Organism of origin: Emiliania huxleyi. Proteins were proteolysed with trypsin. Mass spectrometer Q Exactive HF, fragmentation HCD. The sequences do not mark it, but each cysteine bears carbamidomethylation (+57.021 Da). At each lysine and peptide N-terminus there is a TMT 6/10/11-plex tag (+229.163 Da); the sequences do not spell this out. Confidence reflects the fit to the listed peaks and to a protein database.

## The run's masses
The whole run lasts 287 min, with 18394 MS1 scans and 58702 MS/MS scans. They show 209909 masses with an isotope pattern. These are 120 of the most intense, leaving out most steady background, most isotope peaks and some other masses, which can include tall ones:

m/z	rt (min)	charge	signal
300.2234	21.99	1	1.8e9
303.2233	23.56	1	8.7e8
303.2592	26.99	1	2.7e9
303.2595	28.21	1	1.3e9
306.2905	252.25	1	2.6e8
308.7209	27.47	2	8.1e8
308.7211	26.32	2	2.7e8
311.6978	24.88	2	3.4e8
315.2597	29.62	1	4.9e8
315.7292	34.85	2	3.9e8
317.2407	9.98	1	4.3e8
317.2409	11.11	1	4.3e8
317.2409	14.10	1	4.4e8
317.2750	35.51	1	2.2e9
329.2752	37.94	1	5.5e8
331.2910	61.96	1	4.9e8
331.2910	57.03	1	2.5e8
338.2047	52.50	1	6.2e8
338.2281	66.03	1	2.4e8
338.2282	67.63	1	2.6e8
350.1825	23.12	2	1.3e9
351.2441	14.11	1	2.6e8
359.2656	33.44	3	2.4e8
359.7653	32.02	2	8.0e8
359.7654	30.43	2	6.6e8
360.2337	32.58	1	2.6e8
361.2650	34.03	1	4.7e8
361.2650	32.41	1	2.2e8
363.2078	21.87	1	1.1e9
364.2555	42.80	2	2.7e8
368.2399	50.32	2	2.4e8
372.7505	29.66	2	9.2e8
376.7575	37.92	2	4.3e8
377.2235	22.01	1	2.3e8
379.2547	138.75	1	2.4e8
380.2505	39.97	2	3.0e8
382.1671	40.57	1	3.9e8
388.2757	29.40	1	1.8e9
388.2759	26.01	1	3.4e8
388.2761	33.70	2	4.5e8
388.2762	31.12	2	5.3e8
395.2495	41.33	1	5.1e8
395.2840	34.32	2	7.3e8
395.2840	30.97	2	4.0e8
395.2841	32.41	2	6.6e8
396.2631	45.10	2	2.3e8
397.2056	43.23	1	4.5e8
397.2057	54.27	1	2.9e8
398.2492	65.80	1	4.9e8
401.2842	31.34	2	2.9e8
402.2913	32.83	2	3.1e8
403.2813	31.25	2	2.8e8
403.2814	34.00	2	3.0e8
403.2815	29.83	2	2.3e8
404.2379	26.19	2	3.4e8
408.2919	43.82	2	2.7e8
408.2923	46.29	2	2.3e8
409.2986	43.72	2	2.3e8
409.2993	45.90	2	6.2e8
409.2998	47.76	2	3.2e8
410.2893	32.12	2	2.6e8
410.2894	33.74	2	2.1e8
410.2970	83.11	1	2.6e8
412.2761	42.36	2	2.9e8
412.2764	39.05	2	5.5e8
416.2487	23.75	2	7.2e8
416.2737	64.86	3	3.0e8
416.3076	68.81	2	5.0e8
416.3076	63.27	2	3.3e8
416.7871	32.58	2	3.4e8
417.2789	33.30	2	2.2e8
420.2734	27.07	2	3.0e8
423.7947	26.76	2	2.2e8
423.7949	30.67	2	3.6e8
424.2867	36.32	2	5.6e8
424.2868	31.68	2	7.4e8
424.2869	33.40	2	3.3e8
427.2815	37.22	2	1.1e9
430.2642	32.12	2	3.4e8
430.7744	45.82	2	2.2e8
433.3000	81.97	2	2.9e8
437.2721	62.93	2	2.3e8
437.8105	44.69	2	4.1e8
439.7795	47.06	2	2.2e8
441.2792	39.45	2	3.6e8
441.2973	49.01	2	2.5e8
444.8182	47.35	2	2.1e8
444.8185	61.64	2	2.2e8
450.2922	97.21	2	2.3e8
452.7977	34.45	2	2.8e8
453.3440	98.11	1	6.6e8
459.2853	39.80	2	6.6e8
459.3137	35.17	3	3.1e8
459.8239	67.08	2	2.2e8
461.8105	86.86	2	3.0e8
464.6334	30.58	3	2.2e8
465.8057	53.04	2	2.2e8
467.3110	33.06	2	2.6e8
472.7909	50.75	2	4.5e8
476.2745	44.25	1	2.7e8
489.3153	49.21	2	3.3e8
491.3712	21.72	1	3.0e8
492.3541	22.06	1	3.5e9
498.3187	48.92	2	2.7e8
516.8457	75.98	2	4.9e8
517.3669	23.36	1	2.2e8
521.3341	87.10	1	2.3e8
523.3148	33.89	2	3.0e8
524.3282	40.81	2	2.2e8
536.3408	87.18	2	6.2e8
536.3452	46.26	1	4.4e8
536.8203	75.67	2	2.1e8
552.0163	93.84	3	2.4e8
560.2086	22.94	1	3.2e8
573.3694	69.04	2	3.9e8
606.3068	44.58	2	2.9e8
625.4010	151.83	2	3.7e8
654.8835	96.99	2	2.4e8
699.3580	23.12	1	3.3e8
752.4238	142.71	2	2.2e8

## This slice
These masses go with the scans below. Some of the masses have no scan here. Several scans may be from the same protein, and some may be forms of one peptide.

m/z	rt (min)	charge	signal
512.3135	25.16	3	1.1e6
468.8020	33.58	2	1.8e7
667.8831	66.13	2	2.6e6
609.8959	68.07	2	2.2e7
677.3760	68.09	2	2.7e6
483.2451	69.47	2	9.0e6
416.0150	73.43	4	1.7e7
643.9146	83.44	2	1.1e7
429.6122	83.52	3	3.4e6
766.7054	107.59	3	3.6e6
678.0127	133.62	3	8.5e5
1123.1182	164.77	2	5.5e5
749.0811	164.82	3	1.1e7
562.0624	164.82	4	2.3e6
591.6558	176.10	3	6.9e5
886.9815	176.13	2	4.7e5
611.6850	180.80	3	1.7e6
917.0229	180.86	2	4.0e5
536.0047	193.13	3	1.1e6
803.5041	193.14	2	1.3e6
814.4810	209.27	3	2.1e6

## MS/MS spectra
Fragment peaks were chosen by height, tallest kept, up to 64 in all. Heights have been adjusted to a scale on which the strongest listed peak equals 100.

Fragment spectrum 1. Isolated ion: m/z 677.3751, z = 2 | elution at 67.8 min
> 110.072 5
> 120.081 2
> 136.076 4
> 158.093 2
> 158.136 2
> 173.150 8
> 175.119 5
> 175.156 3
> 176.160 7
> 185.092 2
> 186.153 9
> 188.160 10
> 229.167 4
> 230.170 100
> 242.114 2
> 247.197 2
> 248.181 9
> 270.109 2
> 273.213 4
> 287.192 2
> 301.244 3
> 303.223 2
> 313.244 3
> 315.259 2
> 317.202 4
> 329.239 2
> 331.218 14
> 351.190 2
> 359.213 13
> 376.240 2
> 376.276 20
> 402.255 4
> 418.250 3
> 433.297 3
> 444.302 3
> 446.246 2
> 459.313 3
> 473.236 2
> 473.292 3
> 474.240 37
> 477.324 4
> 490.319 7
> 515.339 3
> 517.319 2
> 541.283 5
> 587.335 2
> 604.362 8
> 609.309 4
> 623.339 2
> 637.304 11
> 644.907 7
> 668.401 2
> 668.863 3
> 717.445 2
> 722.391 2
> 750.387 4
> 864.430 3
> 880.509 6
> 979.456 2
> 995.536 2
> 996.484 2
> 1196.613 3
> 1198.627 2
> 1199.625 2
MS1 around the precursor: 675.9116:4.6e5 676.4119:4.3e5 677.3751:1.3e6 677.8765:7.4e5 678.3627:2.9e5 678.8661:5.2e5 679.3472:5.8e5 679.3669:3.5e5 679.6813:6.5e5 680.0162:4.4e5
Top hit: EDYLNNK (confident)
Fragment annotation:
136.08	imm(Y)
230.17	cleaved tag
331.22	a1
359.21	b1
376.28	y1
446.25	a2
473.29	y2-NH3
474.24	b2
490.32	y2
587.34	y3-NH3
604.36	y3
609.31	a3
637.30	b3
668.86	precursor-NH3^2
717.45	y4
722.39	a4
750.39	b4
864.43	b5
880.51	y5
995.54	y6

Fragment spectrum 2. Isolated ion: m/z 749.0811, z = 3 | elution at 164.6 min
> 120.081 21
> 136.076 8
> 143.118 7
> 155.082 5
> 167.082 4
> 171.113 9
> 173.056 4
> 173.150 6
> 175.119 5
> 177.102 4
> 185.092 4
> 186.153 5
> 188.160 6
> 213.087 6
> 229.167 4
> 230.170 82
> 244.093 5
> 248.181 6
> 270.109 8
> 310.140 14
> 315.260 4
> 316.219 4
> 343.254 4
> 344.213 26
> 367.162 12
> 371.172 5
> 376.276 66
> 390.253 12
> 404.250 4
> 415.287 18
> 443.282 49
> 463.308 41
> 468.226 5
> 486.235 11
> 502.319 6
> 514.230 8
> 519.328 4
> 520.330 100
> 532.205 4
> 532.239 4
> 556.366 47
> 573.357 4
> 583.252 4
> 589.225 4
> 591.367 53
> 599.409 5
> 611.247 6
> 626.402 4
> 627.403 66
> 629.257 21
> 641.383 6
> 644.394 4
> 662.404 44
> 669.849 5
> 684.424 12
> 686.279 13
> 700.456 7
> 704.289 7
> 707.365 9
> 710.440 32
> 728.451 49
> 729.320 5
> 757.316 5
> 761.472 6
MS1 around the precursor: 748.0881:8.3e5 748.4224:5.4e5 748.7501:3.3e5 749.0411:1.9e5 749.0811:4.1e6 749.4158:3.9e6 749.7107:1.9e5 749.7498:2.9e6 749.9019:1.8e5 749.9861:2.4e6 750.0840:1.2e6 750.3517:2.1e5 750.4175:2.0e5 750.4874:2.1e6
Top hit: NVLATPPDGFDGAVAAGSK (confident)
Fragment annotation:
120.08	imm(F)
143.12	int AV-CO
171.11	int AV
173.06	int DG
185.09	int PD-CO
213.09	int PD
230.17	cleaved tag
244.09	int DGA
270.11	int PDG
310.14	int PPD
316.22	a1
344.21	b1
367.16	int PPDG
376.28	y1
415.29	a2
443.28	b2
463.31	y2
502.32	y3-H2O
514.23	int PPDGF
520.33	y3
532.21	int PDGFD
556.37	b3
573.36	y4-H2O
589.23	int PDGFDG
591.37	y4
599.41	a4
627.40	b4
629.26	int PPDGFD
644.39	y5-H2O
662.40	y5
700.46	a5
710.44	b5-H2O
728.45	b5
761.47	y6

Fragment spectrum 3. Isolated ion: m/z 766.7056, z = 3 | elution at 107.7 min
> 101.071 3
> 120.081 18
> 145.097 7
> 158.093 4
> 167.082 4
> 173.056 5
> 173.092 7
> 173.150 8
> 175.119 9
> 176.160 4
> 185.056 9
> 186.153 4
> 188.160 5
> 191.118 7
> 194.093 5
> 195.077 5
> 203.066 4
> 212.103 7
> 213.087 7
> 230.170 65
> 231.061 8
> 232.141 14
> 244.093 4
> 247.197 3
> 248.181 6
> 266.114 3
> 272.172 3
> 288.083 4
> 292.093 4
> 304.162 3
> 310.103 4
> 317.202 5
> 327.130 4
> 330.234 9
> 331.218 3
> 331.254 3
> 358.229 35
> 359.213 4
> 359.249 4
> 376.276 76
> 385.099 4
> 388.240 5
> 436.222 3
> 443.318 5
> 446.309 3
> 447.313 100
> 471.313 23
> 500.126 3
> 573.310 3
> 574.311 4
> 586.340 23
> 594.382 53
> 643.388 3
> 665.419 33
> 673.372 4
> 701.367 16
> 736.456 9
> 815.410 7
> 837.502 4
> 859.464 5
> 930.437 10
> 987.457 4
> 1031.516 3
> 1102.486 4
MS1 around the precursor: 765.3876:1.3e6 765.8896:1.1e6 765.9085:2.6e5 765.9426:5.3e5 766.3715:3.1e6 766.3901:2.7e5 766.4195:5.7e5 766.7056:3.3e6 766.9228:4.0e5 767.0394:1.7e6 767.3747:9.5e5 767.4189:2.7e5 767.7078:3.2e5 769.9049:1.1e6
Top hit: QIDDNDGDDDQTAAFAK as its M+1 isotope (confident)
Fragment annotation:
101.07	imm(Q)
120.08	imm(F)
145.10	int TA-CO
173.06	int DG
173.09	int TA
203.07	int DD-CO
230.17	cleaved tag
231.06	int DD
244.09	int DQ
288.08	int DGD
330.23	a1
358.23	b1
359.25	y1-NH3
376.28	y1
443.32	a2
447.31	y2
471.31	b2
586.34	b3
594.38	y3
665.42	y4
673.37	a4
701.37	b4
736.46	y5
815.41	b5
837.50	y6
930.44	b6
987.46	b7
1102.49	b8

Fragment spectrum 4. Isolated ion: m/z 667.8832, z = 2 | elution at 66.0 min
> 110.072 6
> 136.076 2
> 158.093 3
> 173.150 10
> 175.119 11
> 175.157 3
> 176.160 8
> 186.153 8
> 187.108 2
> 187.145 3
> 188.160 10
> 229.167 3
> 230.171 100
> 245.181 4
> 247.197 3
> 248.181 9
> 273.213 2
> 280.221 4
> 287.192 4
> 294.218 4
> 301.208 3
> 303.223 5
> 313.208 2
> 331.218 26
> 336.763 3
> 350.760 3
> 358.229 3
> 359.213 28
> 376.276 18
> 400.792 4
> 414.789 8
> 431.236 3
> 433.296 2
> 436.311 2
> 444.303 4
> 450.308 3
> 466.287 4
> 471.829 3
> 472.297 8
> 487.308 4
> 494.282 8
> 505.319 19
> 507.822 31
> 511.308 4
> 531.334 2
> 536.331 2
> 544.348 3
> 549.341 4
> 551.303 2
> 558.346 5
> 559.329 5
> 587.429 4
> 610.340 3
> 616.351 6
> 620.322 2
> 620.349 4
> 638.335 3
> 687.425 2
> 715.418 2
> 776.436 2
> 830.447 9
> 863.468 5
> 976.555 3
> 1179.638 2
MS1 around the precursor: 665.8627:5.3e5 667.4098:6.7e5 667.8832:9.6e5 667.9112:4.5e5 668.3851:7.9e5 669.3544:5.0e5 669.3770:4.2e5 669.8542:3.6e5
Top hit: ELSGVDEK (confident)
Fragment annotation:
230.17	cleaved tag
331.22	a1
359.21	b1
376.28	y1
444.30	a2
472.30	b2
487.31	y2-H2O
505.32	y2
531.33	a3
559.33	b3
616.35	b4
620.35	y3
687.43	a5
715.42	b5
776.44	y5
830.45	b6
863.47	y6
976.56	y7

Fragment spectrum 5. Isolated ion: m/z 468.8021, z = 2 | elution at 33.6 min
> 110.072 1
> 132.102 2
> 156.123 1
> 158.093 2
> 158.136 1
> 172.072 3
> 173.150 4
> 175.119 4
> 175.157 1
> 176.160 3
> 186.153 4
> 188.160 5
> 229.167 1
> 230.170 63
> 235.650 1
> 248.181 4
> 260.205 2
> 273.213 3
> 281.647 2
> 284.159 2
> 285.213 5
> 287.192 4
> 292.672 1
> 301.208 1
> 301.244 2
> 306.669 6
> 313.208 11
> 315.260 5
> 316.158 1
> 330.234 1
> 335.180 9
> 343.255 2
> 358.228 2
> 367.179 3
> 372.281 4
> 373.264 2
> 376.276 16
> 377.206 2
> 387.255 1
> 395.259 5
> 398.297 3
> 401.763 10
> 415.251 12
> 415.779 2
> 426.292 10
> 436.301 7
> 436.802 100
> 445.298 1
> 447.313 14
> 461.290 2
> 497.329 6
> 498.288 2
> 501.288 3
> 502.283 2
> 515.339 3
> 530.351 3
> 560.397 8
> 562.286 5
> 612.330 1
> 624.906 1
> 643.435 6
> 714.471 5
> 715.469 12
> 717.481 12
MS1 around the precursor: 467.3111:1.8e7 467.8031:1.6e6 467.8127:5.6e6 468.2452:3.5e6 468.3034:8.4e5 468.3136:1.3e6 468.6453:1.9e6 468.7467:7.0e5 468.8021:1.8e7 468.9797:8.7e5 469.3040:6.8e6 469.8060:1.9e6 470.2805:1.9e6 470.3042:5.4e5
Top hit: unidentified

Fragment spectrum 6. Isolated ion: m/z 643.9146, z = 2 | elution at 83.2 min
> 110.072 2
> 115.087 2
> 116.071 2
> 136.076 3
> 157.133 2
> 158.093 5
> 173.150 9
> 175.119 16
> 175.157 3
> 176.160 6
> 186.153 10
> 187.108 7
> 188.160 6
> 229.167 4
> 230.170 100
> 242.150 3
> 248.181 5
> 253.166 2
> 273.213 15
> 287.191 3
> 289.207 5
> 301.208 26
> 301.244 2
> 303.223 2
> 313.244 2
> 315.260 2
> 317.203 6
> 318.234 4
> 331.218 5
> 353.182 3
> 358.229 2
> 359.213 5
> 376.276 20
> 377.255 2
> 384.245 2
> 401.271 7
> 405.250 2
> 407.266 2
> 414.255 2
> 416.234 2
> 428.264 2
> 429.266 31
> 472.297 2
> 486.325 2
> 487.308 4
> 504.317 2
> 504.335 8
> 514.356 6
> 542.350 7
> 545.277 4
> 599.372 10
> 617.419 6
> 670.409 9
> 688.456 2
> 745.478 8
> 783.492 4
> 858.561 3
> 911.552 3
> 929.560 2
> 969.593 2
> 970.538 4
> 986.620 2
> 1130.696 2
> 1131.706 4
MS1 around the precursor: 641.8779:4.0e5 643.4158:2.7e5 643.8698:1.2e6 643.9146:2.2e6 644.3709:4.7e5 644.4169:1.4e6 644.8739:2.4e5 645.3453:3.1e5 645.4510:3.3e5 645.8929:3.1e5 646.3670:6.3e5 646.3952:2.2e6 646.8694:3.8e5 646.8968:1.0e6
Top hit: AQIGALQK (probable)
Fragment annotation:
230.17	cleaved tag
242.15	int IGA
273.21	a1
301.21	b1
376.28	y1
401.27	a2
429.27	b2
486.33	y2-H2O
487.31	y2-NH3
504.34	y2
514.36	a3
542.35	b3
599.37	b4
617.42	y3
670.41	b5
688.46	y4
745.48	y5
783.49	b6
858.56	y6
911.55	b7
969.59	y7-NH3
986.62	y7

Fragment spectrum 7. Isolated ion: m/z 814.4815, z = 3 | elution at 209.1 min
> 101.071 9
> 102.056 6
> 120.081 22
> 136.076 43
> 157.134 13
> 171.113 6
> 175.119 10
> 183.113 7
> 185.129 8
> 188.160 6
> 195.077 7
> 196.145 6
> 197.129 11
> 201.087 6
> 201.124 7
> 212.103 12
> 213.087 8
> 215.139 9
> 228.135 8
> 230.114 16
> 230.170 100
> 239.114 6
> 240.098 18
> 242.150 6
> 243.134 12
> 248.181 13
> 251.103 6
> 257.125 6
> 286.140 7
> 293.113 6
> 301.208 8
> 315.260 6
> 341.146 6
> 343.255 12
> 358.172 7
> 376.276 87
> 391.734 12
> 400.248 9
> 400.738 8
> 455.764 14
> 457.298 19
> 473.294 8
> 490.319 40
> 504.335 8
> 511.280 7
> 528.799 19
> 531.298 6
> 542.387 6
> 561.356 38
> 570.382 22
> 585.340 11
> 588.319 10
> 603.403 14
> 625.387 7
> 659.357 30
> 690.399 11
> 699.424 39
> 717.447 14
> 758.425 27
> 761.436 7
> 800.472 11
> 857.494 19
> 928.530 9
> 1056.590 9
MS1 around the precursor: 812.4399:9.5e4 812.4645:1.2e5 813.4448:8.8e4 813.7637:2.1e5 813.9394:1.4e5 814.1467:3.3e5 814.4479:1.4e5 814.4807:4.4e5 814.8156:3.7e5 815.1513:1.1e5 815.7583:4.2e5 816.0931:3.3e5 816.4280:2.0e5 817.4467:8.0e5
Top hit: LNLETQQLALEQLNLNK as its M+1 isotope (confident)
Fragment annotation:
101.07	imm(Q)
102.06	imm(E)
230.17	cleaved tag
315.26	a1
343.26	b1
358.17	int TQQ
376.28	y1
457.30	b2
473.29	y2-NH3
490.32	y2
542.39	a3
570.38	b3
603.40	y3
699.42	b4
717.45	y4
800.47	b5
928.53	b6
1056.59	b7

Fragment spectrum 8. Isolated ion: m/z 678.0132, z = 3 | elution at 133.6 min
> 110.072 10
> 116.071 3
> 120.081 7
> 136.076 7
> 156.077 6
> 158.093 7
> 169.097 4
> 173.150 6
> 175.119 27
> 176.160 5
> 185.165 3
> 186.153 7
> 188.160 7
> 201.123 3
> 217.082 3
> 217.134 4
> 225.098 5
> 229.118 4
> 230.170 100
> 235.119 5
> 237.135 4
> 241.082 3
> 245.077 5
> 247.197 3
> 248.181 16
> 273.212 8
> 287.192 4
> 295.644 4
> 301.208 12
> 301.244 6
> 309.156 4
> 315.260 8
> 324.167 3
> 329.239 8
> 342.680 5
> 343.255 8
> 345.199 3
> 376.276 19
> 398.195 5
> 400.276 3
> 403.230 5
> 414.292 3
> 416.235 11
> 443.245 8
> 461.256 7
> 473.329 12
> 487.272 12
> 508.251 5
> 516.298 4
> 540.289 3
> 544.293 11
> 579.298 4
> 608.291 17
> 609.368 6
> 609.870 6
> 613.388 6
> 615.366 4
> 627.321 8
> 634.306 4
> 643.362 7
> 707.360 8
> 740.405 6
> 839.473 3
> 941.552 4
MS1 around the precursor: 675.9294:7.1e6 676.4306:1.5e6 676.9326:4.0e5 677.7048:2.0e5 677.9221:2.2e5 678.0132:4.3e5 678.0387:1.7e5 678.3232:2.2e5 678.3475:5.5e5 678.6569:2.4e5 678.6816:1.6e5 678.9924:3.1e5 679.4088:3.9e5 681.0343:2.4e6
Top hit: GSSM[+15.9949]VIDEEVLSHVER (confident)
Fragment annotation:
110.07	imm(H)
158.09	y1-NH3
175.12	y1
230.17	cleaved tag
287.19	b1
324.17	int SHV
403.23	y3
443.25	b3-H2O
461.26	b3
540.29	y4
544.29	b4-CH4SO
608.29	b4
627.32	y5
643.36	b5-CH4SO
707.36	b5
740.41	y6
839.47	y7

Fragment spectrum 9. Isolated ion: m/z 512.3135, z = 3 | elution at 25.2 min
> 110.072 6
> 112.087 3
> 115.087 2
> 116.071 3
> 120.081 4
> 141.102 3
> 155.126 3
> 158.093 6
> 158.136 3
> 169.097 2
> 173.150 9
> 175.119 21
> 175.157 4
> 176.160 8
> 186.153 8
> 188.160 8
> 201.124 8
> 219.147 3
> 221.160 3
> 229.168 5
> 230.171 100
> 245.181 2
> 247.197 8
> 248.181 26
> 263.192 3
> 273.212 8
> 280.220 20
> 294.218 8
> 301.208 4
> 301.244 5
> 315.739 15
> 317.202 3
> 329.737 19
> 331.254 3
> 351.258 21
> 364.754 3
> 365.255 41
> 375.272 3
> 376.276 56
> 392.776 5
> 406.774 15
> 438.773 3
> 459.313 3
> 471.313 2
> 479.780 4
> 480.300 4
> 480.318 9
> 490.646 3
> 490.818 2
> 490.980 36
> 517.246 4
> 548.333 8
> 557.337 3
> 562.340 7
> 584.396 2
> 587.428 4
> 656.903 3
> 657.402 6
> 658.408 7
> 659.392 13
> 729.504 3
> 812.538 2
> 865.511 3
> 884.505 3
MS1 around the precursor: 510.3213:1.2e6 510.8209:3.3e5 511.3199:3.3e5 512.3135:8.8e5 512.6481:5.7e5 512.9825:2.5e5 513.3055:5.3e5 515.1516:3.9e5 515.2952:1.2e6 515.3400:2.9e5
Top hit: KAAM[+15.9949]PADK (confident)
Fragment annotation:
230.17	cleaved tag
294.22	b1^2
329.74	b2^2
365.26	b3^2
376.28	y1
438.77	b4^2
490.98	precursor-CH4SO^3
562.34	y3
587.43	b1
659.39	y4
729.50	b3
812.54	b4-CH4SO
884.51	y7-CH4SO

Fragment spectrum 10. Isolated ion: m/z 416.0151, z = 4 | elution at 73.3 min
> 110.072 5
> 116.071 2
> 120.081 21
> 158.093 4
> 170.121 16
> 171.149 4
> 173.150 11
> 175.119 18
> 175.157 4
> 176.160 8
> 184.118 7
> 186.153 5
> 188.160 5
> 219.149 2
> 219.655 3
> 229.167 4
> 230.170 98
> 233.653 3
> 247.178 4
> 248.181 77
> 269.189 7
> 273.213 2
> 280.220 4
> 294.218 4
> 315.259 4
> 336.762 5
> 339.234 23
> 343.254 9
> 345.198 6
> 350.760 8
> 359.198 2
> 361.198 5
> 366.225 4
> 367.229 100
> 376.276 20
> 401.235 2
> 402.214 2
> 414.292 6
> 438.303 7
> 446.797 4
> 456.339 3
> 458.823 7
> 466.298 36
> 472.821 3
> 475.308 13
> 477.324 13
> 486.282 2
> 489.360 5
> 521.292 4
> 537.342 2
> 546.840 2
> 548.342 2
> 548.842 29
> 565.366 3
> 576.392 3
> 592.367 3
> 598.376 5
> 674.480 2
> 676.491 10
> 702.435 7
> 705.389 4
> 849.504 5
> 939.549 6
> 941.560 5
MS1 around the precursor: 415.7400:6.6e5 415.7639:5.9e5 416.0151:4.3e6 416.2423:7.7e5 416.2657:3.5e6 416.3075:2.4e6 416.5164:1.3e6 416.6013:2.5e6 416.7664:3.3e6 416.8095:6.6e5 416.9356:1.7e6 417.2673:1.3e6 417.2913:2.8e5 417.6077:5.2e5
Top hit: no confident match

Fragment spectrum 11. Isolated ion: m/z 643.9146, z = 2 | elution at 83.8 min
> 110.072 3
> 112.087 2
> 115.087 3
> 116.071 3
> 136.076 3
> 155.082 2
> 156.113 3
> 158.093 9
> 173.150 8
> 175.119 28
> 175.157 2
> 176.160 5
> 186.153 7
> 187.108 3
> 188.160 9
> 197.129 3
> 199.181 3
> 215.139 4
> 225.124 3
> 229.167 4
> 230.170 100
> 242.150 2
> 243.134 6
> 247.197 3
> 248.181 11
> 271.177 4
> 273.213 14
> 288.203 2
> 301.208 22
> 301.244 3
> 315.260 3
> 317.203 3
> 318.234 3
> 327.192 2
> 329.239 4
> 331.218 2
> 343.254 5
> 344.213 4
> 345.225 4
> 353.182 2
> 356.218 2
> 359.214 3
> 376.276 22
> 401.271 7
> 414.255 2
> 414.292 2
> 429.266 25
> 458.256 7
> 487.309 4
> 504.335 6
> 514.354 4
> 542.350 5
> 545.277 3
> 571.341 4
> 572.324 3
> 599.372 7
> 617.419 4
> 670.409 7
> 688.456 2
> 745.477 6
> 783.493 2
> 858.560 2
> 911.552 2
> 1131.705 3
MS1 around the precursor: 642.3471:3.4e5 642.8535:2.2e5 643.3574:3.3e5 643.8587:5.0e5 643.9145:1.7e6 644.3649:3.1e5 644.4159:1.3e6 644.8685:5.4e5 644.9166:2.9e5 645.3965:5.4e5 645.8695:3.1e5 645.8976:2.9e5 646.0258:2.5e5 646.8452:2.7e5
Same precursor as scan 6. Shared peaks include scan 6's b6, b7, y1, y2, y3, y4, y5 and y6.
Top hit: AQIGALQK (confident)
Fragment annotation:
230.17	cleaved tag
242.15	int IGA
273.21	a1
301.21	b1
376.28	y1
401.27	a2
429.27	b2
487.31	y2-NH3
504.34	y2
514.35	a3
542.35	b3
599.37	b4
617.42	y3
670.41	b5
688.46	y4
745.48	y5
783.49	b6
858.56	y6
911.55	b7

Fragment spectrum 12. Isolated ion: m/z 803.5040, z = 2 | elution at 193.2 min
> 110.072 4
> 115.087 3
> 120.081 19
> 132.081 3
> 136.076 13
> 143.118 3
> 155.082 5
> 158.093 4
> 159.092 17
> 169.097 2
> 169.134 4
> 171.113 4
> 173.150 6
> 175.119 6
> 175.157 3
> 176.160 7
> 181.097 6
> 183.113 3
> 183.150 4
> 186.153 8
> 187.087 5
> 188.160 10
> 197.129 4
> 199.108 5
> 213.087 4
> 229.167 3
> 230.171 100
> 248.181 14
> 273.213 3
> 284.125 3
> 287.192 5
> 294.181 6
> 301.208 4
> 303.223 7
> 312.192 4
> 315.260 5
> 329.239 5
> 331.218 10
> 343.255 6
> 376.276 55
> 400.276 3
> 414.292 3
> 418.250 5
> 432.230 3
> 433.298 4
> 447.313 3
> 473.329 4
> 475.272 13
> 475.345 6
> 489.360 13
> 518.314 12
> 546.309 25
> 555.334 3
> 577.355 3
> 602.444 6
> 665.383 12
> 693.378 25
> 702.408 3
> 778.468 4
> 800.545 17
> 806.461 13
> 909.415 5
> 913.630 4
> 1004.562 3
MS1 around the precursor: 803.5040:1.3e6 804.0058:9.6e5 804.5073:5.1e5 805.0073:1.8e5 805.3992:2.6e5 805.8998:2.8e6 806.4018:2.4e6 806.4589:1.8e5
Top hit: TSGAFLPTLLK (confident)
Fragment annotation:
120.08	imm(F)
230.17	cleaved tag
294.18	int LPT-H2O
303.22	a1
312.19	int LPT
331.22	b1
376.28	y1
418.25	b2
475.27	b3
489.36	y2
518.31	a4
546.31	b4
602.44	y3
665.38	a5
693.38	b5
778.47	a6
800.55	y5
806.46	b6
913.63	y6
1004.56	b8

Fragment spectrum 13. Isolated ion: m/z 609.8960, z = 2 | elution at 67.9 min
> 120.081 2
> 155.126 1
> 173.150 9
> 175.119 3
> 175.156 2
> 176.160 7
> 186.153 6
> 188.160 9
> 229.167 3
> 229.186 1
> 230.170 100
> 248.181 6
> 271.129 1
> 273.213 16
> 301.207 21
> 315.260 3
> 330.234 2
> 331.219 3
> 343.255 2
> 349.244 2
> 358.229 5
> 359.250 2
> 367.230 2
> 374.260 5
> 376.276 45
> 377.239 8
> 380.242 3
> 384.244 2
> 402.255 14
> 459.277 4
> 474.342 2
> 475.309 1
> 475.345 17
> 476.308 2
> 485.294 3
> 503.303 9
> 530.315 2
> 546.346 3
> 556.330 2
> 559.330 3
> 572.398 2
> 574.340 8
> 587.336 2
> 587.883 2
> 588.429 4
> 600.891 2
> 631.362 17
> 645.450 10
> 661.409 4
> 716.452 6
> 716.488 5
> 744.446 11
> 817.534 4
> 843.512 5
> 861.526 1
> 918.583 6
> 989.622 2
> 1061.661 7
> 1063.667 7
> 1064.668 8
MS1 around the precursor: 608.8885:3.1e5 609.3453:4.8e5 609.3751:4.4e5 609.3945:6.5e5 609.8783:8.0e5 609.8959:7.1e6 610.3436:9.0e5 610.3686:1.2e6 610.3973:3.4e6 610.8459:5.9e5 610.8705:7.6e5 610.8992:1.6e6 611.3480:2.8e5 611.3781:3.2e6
Top hit: ATTAGLVK (confident)
Fragment annotation:
230.17	cleaved tag
273.21	a1
301.21	b1
359.25	y1-NH3
374.26	a2
376.28	y1
384.24	b2-H2O
402.26	b2
475.31	a3
475.35	y2
485.29	b3-H2O
503.30	b3
546.35	a4
556.33	b4-H2O
574.34	b4
588.43	y3
600.89	precursor-H2O^2
631.36	b5
645.45	y4
716.45	a6
716.49	y5
744.45	b6
817.53	y6
843.51	b7
918.58	y7

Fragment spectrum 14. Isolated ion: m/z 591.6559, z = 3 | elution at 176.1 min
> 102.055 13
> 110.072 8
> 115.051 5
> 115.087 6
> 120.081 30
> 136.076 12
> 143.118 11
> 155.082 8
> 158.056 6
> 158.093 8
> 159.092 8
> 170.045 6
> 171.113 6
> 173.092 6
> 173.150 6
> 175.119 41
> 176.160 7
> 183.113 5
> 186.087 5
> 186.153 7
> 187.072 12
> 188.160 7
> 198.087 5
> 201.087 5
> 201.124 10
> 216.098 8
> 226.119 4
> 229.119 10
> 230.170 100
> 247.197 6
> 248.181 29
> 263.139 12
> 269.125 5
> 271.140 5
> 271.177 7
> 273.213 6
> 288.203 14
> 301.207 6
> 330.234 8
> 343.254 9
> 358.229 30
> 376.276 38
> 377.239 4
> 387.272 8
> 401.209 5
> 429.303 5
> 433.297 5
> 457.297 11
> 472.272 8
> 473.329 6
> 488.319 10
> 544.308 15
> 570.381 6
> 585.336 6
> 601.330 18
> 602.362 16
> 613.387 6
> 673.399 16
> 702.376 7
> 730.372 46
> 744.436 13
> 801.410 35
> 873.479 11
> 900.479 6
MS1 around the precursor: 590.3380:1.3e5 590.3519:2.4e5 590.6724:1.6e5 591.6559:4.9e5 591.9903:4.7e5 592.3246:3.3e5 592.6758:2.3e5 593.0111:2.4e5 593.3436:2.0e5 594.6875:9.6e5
Top hit: QWGEAVEAANTVLR (confident)
Fragment annotation:
102.06	imm(E)
158.09	y1-NH3
159.09	imm(W)
175.12	y1
230.17	cleaved tag
271.18	y2-NH3
288.20	y2
330.23	a1
358.23	b1
387.27	y3
488.32	y4
544.31	b2
585.34	y5-NH3
601.33	b3
602.36	y5
673.40	y6
702.38	a4
730.37	b4
744.44	y7
801.41	b5
873.48	y8
900.48	b6

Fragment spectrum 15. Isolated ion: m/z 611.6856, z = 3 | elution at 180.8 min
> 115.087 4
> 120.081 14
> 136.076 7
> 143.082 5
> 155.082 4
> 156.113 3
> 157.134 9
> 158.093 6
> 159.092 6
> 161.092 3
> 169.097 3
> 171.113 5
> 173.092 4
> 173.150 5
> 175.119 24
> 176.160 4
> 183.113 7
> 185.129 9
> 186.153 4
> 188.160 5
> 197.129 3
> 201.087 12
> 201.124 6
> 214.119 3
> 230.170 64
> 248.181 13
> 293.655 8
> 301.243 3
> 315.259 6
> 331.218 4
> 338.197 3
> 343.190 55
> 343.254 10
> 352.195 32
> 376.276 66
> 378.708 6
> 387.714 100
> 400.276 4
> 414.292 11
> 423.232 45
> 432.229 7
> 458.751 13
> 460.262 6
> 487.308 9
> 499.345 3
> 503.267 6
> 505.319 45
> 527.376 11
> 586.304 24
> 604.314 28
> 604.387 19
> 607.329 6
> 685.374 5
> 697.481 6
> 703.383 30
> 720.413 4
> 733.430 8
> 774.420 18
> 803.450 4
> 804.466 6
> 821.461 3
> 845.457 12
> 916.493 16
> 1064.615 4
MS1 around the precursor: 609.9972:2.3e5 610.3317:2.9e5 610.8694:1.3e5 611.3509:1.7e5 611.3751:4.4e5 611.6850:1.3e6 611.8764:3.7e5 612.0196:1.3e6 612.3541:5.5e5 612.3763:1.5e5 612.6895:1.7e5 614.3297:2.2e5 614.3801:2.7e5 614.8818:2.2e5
Top hit: SDATVAAALAEVEK (confident)
Fragment annotation:
214.12	int AAA
230.17	cleaved tag
376.28	y1
432.23	b2
487.31	y2-H2O
503.27	b3
505.32	y2
586.30	b4-H2O
604.31	b4
604.39	y3
685.37	b5-H2O
703.38	b5
733.43	y4
774.42	b6
804.47	y5
845.46	b7
916.49	b8

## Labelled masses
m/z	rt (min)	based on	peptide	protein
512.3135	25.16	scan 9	KAAM[+15.9949]PADK	NAR3
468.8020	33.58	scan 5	unknown	-
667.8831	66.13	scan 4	ELSGVDEK	STI1 domain-containing protein (R1E5N2)
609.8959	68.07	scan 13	ATTAGLVK	NAR3
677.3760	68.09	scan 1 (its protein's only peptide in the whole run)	EDYLNNK	VPS32 (rests on one peptide)
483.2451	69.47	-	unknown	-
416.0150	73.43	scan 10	unknown	-
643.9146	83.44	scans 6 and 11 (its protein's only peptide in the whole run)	AQIGALQK	Uncharacterized protein (R1BEE6) (rests on one peptide)
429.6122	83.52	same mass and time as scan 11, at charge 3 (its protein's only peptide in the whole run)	AQIGALQK	Uncharacterized protein (R1BEE6) (rests on one peptide)
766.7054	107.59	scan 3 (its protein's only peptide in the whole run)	QIDDNDGDDDQTAAFAK as its M+1 isotope	Uncharacterized protein (R1BEE6) (rests on one peptide)
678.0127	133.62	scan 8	GSSM[+15.9949]VIDEEVLSHVER	STI1 domain-containing protein (R1E5N2)
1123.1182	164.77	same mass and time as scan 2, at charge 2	NVLATPPDGFDGAVAAGSK	NAR3
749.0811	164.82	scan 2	NVLATPPDGFDGAVAAGSK	NAR3
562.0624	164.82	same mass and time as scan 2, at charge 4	NVLATPPDGFDGAVAAGSK	NAR3
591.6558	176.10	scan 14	QWGEAVEAANTVLR	STI1 domain-containing protein (R1E5N2)
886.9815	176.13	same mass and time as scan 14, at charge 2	QWGEAVEAANTVLR	STI1 domain-containing protein (R1E5N2)
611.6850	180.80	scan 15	SDATVAAALAEVEK	STI1 domain-containing protein (R1E5N2)
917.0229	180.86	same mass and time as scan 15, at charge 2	SDATVAAALAEVEK	STI1 domain-containing protein (R1E5N2)
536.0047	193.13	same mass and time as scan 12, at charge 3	TSGAFLPTLLK	NAR3
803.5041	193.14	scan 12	TSGAFLPTLLK	NAR3
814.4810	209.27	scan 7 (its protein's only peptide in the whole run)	LNLETQQLALEQLNLNK as its M+1 isotope	VPS32 (rests on one peptide)

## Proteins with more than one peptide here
- Scans 1 and 7: 2 peptides of Vacuolar protein sorting protein 32 (VPS32, R1DXH6). These scans cover residues 46-52 and 141-157 of its 297 residues.
- Scans 2, 9, 12 and 13: 4 peptides of Putative formate/nitrite transporter (NAR3, R1B4P7). These scans cover residues 38-64, 141-148 and 189-199 of its 295 residues.
- Scans 3, 6 and 11: 2 peptides of Uncharacterized protein (EMIHUDRAFT_460002, R1BEE6). These scans cover residues 193-217 of its 261 residues.
- Scans 4, 8, 14 and 15: 4 peptides of STI1 domain-containing protein (EMIHUDRAFT_470443, R1E5N2). These scans cover residues 94-109, 146-153, 202-215 and 260-273 of its 473 residues.